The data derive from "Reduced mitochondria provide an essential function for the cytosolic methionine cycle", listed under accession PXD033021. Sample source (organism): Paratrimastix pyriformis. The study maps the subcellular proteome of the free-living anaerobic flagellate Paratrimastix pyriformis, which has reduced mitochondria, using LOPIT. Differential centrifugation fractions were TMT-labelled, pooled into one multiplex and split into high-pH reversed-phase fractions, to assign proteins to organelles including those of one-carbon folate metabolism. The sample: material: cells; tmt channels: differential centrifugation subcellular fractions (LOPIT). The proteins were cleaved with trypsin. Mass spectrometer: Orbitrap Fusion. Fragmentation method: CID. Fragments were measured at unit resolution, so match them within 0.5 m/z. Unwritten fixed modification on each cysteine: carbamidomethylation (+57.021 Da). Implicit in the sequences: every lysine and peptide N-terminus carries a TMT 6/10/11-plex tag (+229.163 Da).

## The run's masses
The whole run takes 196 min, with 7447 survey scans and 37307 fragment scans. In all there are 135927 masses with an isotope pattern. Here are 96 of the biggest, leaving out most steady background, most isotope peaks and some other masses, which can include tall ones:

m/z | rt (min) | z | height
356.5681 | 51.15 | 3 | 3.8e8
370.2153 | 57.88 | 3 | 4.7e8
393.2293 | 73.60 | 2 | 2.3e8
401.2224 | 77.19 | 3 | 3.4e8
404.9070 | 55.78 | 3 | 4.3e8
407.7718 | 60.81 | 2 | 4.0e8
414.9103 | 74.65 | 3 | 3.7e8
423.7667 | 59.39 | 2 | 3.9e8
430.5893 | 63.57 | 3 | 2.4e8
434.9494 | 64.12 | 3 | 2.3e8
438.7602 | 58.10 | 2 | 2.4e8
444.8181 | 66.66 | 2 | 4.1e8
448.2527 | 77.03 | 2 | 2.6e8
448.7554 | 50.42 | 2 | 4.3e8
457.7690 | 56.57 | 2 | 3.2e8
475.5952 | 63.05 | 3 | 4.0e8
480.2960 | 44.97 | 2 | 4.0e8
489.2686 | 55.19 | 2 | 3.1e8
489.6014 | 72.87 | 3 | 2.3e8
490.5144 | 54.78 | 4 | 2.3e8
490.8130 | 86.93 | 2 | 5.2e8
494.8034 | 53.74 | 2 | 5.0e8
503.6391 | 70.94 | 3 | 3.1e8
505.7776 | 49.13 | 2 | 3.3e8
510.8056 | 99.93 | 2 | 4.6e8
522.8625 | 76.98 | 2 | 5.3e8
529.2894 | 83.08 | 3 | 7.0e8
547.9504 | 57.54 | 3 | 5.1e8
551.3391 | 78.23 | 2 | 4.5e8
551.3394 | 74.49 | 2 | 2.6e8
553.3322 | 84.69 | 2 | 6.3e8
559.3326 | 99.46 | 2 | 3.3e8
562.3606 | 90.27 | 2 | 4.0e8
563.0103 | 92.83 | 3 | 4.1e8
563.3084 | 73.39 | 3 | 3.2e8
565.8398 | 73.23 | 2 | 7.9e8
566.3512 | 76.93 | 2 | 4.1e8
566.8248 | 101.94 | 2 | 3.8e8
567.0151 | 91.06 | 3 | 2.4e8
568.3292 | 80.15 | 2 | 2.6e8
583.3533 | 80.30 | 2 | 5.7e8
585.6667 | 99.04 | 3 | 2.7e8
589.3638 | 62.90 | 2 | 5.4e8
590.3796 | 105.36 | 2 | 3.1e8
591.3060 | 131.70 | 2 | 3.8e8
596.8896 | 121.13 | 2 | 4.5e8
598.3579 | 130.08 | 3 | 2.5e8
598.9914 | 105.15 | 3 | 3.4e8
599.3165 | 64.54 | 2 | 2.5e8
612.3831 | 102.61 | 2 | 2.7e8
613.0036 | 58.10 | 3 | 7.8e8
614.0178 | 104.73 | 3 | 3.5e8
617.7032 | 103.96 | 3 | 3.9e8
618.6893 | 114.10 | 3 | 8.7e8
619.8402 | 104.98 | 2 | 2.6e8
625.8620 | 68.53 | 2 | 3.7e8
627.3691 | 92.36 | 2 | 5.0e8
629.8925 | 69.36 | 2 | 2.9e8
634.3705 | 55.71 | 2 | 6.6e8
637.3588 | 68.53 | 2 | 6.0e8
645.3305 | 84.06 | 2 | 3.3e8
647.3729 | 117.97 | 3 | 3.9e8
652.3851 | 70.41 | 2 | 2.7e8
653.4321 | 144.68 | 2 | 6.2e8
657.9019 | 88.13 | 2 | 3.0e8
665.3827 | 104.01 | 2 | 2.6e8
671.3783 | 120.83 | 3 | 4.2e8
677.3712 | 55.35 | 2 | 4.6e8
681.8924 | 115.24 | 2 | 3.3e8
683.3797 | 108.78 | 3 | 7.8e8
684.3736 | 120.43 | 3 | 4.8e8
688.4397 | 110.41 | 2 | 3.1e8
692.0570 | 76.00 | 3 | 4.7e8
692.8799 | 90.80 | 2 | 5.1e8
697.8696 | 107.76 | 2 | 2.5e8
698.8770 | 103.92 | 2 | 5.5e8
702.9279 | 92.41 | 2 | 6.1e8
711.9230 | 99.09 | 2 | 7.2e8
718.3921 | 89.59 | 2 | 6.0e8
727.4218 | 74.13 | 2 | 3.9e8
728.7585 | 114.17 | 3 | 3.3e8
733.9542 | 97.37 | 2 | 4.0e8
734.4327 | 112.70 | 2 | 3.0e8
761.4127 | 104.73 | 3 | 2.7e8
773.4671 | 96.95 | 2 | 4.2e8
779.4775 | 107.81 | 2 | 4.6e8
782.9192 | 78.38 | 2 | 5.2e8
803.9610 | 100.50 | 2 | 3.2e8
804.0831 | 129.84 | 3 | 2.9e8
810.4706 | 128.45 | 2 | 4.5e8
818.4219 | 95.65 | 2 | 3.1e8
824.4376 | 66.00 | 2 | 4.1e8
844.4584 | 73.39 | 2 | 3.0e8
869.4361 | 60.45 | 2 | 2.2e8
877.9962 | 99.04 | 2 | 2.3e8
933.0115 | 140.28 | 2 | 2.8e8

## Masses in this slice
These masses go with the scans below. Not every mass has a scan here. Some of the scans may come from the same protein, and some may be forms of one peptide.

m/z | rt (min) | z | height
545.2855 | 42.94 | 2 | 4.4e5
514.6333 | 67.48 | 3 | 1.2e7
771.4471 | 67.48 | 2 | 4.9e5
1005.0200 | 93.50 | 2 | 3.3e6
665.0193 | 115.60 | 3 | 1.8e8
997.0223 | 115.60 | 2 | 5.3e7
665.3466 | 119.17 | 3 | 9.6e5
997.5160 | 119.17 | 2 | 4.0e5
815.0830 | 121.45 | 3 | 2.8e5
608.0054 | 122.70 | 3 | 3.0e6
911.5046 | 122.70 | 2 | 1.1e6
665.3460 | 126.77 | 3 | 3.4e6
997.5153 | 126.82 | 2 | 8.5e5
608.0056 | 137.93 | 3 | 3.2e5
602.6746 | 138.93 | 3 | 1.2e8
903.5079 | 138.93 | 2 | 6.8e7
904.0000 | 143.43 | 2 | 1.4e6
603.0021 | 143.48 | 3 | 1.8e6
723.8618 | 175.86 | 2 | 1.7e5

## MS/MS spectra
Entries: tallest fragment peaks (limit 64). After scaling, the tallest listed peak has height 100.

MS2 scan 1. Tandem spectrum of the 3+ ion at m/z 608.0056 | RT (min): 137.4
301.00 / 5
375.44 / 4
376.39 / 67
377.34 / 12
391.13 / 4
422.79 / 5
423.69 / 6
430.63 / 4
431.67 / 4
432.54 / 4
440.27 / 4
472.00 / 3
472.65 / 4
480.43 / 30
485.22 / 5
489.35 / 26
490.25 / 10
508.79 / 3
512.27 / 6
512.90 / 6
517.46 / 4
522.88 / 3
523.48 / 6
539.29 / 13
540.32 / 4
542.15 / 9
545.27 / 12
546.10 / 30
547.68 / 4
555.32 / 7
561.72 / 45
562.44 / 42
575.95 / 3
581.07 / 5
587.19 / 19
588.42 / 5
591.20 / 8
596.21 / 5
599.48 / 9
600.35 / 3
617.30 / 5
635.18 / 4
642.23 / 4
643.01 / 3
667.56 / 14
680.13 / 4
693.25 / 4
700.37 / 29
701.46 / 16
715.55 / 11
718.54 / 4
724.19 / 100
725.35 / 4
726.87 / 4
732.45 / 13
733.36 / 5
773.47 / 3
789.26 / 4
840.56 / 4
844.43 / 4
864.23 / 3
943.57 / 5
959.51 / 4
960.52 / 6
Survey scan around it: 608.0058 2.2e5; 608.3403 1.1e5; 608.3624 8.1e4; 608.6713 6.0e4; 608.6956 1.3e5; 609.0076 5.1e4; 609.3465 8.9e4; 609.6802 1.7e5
Hits:
#1 APFPMAVM[Oxidation]DQLK (prob. 0.95)
#2 APFPM[Oxidation]AVMDQLK (prob. 0.05)
What each peak is (best match): 724.19 (b11(2+)), 376.39 (y1), 546.10 (b8(2+)), 489.35 (y2), 667.56 (b10(2+)), 732.45 (y4), 545.27 (b3), 377.34 (y1 M+1), 490.25 (y2 M+1), 599.48 (y3-18), 617.30 (y3), 943.57 (b7), 733.36 (y4 M+1), 642.23 (b4), 844.43 (b6), 773.47 (b5)

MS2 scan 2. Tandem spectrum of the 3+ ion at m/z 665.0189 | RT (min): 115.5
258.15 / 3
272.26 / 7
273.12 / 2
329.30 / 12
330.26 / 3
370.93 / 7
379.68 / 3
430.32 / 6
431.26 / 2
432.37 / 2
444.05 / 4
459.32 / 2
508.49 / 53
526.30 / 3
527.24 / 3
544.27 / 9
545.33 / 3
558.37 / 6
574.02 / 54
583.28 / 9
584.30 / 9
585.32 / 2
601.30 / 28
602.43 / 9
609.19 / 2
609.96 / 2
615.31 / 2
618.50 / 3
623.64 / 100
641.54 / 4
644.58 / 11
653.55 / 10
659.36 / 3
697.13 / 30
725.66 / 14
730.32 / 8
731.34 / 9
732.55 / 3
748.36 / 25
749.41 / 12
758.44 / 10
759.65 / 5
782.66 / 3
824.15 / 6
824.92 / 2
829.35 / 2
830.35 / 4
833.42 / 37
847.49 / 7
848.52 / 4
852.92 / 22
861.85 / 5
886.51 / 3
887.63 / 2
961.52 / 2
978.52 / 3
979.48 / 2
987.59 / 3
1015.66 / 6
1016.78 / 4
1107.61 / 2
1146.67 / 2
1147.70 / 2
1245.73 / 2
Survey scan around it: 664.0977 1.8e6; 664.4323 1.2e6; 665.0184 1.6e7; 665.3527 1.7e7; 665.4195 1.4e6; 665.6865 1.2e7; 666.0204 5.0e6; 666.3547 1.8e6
Hits:
#1 GTAVTVQEMVFGNTGPR (prob. 0.99)
What each peak is: 623.64 (b10(2+)), 574.02 (b9(2+)), 508.49 (b8(2+)), 833.42 (b14(2+)), 697.13 (b11(2+)), 601.30 (y6), 748.36 (y7), 852.92 (b15-18(2+) or b15-17(2+)), 725.66 (b12(2+)), 749.41 (y7 M+1), 329.30 (y3), 758.44 (b6), 731.34 (y7-17), 602.43 (y6 M+1), 584.30 (y6-17), 583.28 (y6-18), 544.27 (y5), 730.32 (y7-18), 272.26 (y2), 847.49 (y8), 558.37 (b4), 430.32 (y4), 1015.66 (b8), 848.52 (y8 M+1), 1016.78 (b8 M+1), 526.30 (y5-18), 782.66 (b13(2+)), 978.52 (y9), 618.50 (y11(2+)), 886.51 (b7), 1146.67 (b9), 585.32 (y6-17 M+1), 1147.70 (b9 M+1), 887.63 (b7 M+1), 979.48 (y9 M+1), 1107.61 (y10), 459.32 (b3), 1245.73 (b10)

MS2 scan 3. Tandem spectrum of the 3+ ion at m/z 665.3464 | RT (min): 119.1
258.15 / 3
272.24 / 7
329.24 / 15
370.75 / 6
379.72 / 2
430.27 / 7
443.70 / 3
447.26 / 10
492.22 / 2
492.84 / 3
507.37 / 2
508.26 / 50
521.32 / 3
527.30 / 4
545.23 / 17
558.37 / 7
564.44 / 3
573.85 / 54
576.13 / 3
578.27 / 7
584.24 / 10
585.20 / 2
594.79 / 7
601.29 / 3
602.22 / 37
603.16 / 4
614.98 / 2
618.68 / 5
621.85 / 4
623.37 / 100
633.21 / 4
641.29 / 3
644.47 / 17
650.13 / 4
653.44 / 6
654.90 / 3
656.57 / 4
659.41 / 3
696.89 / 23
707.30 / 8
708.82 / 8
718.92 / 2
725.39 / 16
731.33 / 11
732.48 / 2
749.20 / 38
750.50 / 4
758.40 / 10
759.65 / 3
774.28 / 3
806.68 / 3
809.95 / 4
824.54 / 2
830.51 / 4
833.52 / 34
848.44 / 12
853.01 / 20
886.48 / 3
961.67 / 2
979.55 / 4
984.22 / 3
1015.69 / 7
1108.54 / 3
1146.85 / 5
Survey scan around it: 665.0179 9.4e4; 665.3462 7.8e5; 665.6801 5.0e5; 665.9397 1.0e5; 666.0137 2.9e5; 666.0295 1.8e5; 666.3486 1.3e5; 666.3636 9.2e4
Against scan 2, the neutral mass is about 0.98 Da heavier. Shared peaks include that scan's b9(2+), b10(2+), b11(2+), b12(2+), b14(2+), y2, y3 and y4.
Hits:
#1 GTAVTVQEMVFGN[Deamidated]TGPR (prob. 0.98)
What each peak is: 623.37 (b10(2+)), 573.85 (b9(2+)), 508.26 (b8(2+)), 749.20 (y7), 602.22 (y6), 833.52 (b14(2+)), 696.89 (b11(2+)), 853.01 (b15-18(2+)), 545.23 (y5), 725.39 (b12(2+)), 329.24 (y3), 848.44 (y8), 731.33 (y7-18), 758.40 (b6), 584.24 (y6-18), 558.37 (b4), 430.27 (y4), 272.24 (y2), 1015.69 (b8), 979.55 (y9), 527.30 (y5-18), 603.16 (y6 M+1), 1108.54 (y10), 886.48 (b7), 718.92 (y13(2+)), 585.20 (y6-18 M+1), 732.48 (y7-18 M+1)

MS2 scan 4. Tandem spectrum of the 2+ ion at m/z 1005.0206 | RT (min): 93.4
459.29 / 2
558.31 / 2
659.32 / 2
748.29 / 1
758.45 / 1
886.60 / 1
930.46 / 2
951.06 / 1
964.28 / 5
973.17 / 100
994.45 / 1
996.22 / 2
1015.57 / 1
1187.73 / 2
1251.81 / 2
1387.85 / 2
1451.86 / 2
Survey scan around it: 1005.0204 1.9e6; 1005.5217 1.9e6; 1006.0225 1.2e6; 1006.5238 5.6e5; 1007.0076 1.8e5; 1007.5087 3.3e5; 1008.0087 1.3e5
Against scan 2, the neutral mass is about 15.99 Da heavier. Recurring here: that scan's b3, b4, b6 and b8.
Hits:
#1 GTAVTVQEM[Oxidation]VFGNTGPR (prob. 0.90)
What each peak is: 558.31 (b4), 1251.81 (y11), 459.29 (b3), 758.45 (b6), 1015.57 (b8)

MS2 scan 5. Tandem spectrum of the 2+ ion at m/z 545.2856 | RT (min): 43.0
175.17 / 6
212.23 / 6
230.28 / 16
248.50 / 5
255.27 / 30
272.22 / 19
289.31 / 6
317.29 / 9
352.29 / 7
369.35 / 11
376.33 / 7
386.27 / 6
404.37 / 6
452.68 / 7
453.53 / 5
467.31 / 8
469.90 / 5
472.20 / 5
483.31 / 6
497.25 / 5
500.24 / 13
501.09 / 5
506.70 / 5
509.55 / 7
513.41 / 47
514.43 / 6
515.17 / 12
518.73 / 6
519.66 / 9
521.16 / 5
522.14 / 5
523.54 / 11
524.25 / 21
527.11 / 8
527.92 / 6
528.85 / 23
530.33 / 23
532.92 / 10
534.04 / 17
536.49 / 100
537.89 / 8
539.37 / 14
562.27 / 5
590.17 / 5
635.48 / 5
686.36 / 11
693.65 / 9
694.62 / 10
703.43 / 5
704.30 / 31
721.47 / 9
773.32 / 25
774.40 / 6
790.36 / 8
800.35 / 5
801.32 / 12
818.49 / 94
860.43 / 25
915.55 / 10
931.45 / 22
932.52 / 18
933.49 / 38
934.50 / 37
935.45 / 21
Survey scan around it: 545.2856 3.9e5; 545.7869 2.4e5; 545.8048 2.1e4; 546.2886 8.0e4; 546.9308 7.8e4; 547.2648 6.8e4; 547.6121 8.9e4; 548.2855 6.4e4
Hits:
#1 SSWNNPR (prob. 0.99)
What each peak is: 536.49 (prec-18(2+)), 818.49 (b5), 704.30 (b4), 773.32 (y6), 272.22 (y2), 500.24 (y4), 801.32 (b5-17), 686.36 (y5), 915.55 (b6), 317.29 (b1), 790.36 (a5), 376.33 (a2), 175.17 (y1), 404.37 (b2), 774.40 (y6 M+1), 289.31 (a1), 483.31 (y4-17), 590.17 (b3), 800.35 (b5-18), 501.09 (y4 M+1), 562.27 (a3)

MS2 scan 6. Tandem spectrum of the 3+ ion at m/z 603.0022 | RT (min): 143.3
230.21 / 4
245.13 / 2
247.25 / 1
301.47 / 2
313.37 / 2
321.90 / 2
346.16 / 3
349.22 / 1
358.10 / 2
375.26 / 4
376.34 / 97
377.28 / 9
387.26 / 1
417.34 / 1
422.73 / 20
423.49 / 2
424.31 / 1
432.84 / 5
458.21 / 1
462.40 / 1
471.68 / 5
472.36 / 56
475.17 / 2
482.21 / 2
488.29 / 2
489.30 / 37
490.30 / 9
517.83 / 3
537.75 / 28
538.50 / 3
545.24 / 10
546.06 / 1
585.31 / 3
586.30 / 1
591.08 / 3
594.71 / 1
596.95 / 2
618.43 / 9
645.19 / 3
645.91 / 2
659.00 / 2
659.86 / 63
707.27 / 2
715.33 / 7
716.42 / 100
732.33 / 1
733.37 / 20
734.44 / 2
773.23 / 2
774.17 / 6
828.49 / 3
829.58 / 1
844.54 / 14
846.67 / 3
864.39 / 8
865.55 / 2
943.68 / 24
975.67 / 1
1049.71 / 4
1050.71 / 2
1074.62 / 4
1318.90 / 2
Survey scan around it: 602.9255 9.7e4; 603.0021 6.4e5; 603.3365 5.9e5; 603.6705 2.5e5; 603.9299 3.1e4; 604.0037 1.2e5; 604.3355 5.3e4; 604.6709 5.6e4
Relative to scan 1, this peptide measures about 15.01 Da lighter. Shared peaks include scan 1's b3, b6, b7, y1 and y2. Moved by the same mass, divided by the ion's charge: that scan's b10(2+) to 659.86, b11(2+) to 716.42.
Hits:
#1 APFPMAVMDQ[Deamidated]LK (prob. 0.99)
What each peak is: 716.42 (b11(2+)), 376.34 (y1), 659.86 (b10(2+)), 472.36 (b7(2+)), 489.30 (y2), 537.75 (b8(2+)), 943.68 (b7), 733.37 (y4), 422.73 (b6(2+)), 844.54 (b6), 545.24 (b3), 377.28 (y1 M+1), 618.43 (y3), 490.30 (y2 M+1), 864.39 (y5), 715.33 (y4-18), 432.84 (y5(2+)), 1074.62 (b8), 517.83 (y7(2+)), 482.21 (y6(2+)), 865.55 (y5 M+1), 734.44 (y4 M+1), 546.06 (b3 M+1)

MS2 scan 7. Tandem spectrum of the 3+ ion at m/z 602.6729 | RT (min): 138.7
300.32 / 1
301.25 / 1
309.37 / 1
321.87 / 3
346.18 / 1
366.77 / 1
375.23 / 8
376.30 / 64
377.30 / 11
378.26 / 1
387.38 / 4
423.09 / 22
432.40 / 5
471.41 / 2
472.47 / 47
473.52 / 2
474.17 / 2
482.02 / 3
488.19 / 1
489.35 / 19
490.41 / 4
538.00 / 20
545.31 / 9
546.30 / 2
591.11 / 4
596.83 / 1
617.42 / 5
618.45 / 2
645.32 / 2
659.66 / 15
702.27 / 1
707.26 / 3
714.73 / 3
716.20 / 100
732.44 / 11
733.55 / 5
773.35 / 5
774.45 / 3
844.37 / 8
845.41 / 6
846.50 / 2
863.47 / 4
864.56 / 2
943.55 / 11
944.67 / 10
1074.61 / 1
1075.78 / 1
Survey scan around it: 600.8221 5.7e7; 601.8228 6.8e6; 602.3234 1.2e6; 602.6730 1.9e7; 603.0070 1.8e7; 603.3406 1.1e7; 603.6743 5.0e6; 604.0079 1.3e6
Relative to scan 6, the neutral mass is about 0.99 Da lighter. Shared peaks include scan 6's b8, b8(2+), b10(2+), b11(2+), y1, y2, y5(2+) and y6(2+).
Hits:
#1 APFPMAVMDQLK (prob. 0.99)
What each peak is: 716.20 (b11(2+)), 376.30 (y1), 472.47 (b7(2+)), 423.09 (b6(2+)), 538.00 (b8(2+)), 489.35 (y2), 659.66 (b10(2+)), 377.30 (y1 M+1), 732.44 (y4), 943.55 (b7), 545.31 (b3), 844.37 (b6), 432.40 (y5(2+)), 617.42 (y3), 733.55 (y4 M+1), 773.35 (b5), 863.47 (y5), 490.41 (y2 M+1), 482.02 (y6(2+)), 774.45 (b5 M+1), 864.56 (y5 M+1), 546.30 (b3 M+1), 618.45 (y3 M+1), 1074.61 (b8), 1075.78 (b8 M+1)

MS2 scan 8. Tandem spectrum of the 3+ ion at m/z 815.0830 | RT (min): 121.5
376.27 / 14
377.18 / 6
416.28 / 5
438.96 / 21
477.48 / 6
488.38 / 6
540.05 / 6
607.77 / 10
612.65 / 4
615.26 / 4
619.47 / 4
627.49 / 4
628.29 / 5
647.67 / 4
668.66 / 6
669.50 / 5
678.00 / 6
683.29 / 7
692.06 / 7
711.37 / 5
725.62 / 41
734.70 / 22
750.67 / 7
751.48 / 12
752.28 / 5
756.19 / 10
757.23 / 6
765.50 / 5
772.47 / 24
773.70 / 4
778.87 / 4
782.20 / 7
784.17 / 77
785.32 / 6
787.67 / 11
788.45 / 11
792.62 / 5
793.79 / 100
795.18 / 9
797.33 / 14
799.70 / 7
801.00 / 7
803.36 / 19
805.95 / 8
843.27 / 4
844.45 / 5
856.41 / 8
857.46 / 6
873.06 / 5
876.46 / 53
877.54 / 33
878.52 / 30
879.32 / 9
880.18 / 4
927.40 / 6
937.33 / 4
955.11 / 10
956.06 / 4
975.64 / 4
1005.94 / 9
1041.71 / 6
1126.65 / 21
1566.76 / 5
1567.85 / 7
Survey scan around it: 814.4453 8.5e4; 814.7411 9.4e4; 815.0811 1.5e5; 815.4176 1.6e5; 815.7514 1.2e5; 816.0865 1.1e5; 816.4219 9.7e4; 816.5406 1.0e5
Hits:
#1 FICM[Oxidation]FGNVVM[Oxidation]NIQHDK (prob. 0.90)
What each peak is: 797.33 (b4), 376.27 (y1), 787.67 (b11(2+)), 607.77 (b8(2+)), 756.19 (y4), 750.67 (y11(2+)), 757.23 (y4 M+1), 628.29 (y3), 844.45 (b12(2+)), 778.87 (b11-18(2+)), 615.26 (y8(2+))

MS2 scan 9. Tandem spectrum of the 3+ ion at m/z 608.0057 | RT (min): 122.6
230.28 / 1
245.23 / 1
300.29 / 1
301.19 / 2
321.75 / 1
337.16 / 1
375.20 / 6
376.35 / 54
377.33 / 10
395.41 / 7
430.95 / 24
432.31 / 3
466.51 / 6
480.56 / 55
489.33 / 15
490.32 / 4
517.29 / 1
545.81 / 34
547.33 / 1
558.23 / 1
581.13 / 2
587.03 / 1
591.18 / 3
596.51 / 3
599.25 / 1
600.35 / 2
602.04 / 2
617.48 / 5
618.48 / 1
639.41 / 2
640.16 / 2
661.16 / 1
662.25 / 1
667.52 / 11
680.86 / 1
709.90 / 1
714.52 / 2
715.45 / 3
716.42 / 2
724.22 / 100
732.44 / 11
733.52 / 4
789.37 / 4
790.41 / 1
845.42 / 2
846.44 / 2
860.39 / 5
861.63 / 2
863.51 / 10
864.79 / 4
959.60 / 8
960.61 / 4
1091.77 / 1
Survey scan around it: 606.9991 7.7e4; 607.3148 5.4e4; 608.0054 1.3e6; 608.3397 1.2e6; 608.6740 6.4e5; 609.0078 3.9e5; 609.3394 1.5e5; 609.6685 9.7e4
Same precursor as scan 1, but 15 min earlier. A modification may sit on another residue here, which would move the fragments between the two sites. Shared peaks include that scan's b8(2+), b10(2+), b11(2+), y1, y2, y3 and y4.
Hits:
#1 APFPM[Oxidation]AVMDQLK (prob. 0.99)
What each peak is: 724.22 (b11(2+)), 480.56 (b7(2+)), 376.35 (y1), 545.81 (b8(2+)), 430.95 (b6(2+)), 489.33 (y2), 667.52 (b10(2+)), 732.44 (y4), 377.33 (y1 M+1), 863.51 (y5), 959.60 (b7), 617.48 (y3), 860.39 (b6), 490.32 (y2 M+1), 733.52 (y4 M+1), 960.61 (b7 M+1), 789.37 (b5), 432.31 (y5(2+)), 591.18 (y8(2+)), 600.35 (y3-17), 639.41 (y9(2+)), 846.44 (y5-17), 618.48 (y3 M+1), 790.41 (b5 M+1)

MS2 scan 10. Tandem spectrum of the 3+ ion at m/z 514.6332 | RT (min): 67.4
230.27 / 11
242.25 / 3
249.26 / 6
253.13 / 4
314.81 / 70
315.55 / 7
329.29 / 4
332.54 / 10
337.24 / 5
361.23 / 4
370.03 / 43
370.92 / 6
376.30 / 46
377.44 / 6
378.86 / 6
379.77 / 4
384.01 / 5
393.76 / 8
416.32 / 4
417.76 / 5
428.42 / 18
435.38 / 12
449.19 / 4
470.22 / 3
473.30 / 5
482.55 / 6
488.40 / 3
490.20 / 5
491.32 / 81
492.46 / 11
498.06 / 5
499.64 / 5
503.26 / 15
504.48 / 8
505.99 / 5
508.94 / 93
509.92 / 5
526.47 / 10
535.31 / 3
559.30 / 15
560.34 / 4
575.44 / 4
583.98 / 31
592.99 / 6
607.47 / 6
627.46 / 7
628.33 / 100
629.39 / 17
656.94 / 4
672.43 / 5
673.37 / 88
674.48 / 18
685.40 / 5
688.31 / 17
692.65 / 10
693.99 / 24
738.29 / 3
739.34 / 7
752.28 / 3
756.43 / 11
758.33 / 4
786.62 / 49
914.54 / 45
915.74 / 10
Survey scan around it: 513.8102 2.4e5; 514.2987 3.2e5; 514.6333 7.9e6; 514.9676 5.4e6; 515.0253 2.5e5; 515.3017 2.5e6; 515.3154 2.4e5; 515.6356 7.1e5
Relative to scan 8, this peptide measures about 901.35 Da lighter. Shared peaks include scan 8's y1, y3 and y4. Moved by the same mass, divided by the ion's charge: that scan's b11(2+) to 337.24 (b4(2+) here), b12(2+) to 393.76 (b5(2+) here).
Hits:
#1 VVMNIQHDK (prob. 0.99)
What each peak is: 628.33 (y3), 508.94 (prec-18(3+)), 673.37 (b4), 491.32 (y2), 314.81 (y3(2+)), 786.62 (b5), 376.30 (y1), 914.54 (b6), 583.98 (b8(2+)), 428.42 (b2), 674.48 (b4 M+1), 629.39 (y3 M+1), 559.30 (b3), 435.38 (y5(2+)), 756.43 (y4), 526.47 (b7(2+)), 915.74 (b6 M+1), 393.76 (b5(2+)), 377.44 (y1 M+1), 378.86 (y4(2+)), 607.47 (y8(2+)), 473.30 (y2-18), 337.24 (b4(2+)), 329.29 (b1), 560.34 (b3 M+1)

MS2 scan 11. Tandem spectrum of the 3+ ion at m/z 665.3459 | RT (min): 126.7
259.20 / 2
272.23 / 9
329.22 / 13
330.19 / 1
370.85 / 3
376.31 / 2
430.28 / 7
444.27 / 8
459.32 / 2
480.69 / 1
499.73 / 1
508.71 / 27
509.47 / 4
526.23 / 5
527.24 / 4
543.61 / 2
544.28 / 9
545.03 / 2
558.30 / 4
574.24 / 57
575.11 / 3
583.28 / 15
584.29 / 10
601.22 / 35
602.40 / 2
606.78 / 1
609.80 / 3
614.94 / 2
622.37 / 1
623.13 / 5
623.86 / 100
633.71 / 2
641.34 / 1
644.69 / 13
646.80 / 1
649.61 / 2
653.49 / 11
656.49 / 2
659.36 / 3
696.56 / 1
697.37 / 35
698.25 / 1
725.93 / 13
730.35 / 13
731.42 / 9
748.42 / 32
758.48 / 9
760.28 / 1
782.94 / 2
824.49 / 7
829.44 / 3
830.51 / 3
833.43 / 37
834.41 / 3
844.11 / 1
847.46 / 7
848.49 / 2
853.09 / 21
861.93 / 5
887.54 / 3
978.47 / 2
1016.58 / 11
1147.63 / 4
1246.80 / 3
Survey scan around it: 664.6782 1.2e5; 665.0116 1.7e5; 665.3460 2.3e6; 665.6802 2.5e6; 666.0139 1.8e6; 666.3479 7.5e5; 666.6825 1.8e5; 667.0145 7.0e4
Same precursor as scan 3, but 8 min later. A modification may sit on another residue here, which would move the fragments between the two sites. Recurring here: scan 3's b8(2+), b9(2+), b10(2+), b11(2+), b14(2+), y2, y3 and y4.
Hits:
#1 GTAVTVQ[Deamidated]EMVFGNTGPR (prob. 0.99)
What each peak is: 623.86 (b10(2+)), 574.24 (b9(2+)), 833.43 (b14(2+)), 697.37 (b11(2+)), 601.22 (y6), 748.42 (y7), 508.71 (b8(2+)), 853.09 (b15-18(2+)), 583.28 (y6-18), 725.93 (b12(2+)), 329.22 (y3), 730.35 (y7-18), 1016.58 (b8), 272.23 (y2), 544.28 (y5), 758.48 (b6), 444.27 (b7(2+)), 430.28 (y4), 824.49 (b14-18(2+)), 847.46 (y8), 861.93 (b15(2+)), 526.23 (y5-18), 1147.63 (b9), 558.30 (b4), 887.54 (b7), 830.51 (y8-17), 829.44 (y8-18), 1246.80 (b10), 609.80 (y11-18(2+)), 614.94 (b10-18(2+)), 782.94 (b13(2+)), 978.47 (y9), 602.40 (y6 M+1), 848.49 (y8 M+1), 459.32 (b3)

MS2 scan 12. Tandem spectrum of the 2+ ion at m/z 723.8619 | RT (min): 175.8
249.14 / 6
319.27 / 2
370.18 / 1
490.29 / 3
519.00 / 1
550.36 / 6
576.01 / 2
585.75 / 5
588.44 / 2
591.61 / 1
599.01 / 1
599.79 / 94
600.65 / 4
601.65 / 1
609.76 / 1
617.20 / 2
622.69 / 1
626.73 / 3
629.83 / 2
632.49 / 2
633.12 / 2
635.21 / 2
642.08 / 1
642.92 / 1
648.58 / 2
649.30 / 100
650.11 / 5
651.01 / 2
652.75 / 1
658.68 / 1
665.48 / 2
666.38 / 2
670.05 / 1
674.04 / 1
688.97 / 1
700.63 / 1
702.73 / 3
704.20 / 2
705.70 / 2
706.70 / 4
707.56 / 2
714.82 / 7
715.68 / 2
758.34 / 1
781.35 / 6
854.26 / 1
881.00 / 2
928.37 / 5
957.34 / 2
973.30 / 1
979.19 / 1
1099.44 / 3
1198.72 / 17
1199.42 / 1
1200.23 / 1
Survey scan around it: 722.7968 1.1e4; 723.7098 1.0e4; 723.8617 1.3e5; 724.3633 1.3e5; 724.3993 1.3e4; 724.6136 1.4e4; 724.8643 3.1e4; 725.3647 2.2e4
Hits:
#1 FICMFGNVVM (prob. 0.99)
What each peak is: 649.30 (y6-17), 1198.72 (b8), 714.82 (prec-18(2+)), 249.14 (y2), 781.35 (b4), 928.37 (b5), 650.11 (y6-17 M+1), 1099.44 (b7), 490.29 (b2), 957.34 (y8), 666.38 (y6)

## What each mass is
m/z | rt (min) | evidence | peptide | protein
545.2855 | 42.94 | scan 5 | SSWNNPR | PPDK
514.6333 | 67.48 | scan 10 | VVMNIQHDK | PPDK
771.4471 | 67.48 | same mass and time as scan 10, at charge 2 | VVMNIQHDK | PPDK
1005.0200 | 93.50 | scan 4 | GTAVTVQEM[Oxidation]VFGNTGPR | PPDK
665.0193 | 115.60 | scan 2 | GTAVTVQEMVFGNTGPR | PPDK
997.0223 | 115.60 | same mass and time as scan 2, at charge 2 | GTAVTVQEMVFGNTGPR | PPDK
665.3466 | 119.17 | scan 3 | GTAVTVQEMVFGN[Deamidated]TGPR | PPDK
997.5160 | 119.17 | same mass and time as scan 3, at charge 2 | GTAVTVQEMVFGN[Deamidated]TGPR | PPDK
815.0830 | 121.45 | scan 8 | FICM[Oxidation]FGNVVM[Oxidation]NIQHDK | PPDK
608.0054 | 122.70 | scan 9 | APFPM[Oxidation]AVMDQLK | PPDK
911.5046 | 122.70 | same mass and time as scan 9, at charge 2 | APFPM[Oxidation]AVMDQLK | PPDK
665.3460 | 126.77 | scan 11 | GTAVTVQ[Deamidated]EMVFGNTGPR | PPDK
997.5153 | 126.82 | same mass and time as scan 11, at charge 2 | GTAVTVQ[Deamidated]EMVFGNTGPR | PPDK
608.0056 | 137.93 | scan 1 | APFPMAVM[Oxidation]DQLK (site uncertain) | PPDK
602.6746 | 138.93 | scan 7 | APFPMAVMDQLK | PPDK
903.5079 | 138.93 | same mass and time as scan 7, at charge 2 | APFPMAVMDQLK | PPDK
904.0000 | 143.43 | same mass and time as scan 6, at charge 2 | APFPMAVMDQ[Deamidated]LK | PPDK
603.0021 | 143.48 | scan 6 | APFPMAVMDQ[Deamidated]LK | PPDK
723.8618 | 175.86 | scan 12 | FICMFGNVVM | PPDK

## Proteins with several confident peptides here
- Scans 1, 2, 3, 4, 5, 6, 7, 8, 9, 10, 11 and 12: 6 peptides of Pyruvate, phosphate dikinase (PPDK, A0SNX6). These scans cover residues 131-146, 188-199, 207-213 and 228-244 of its 878 residues.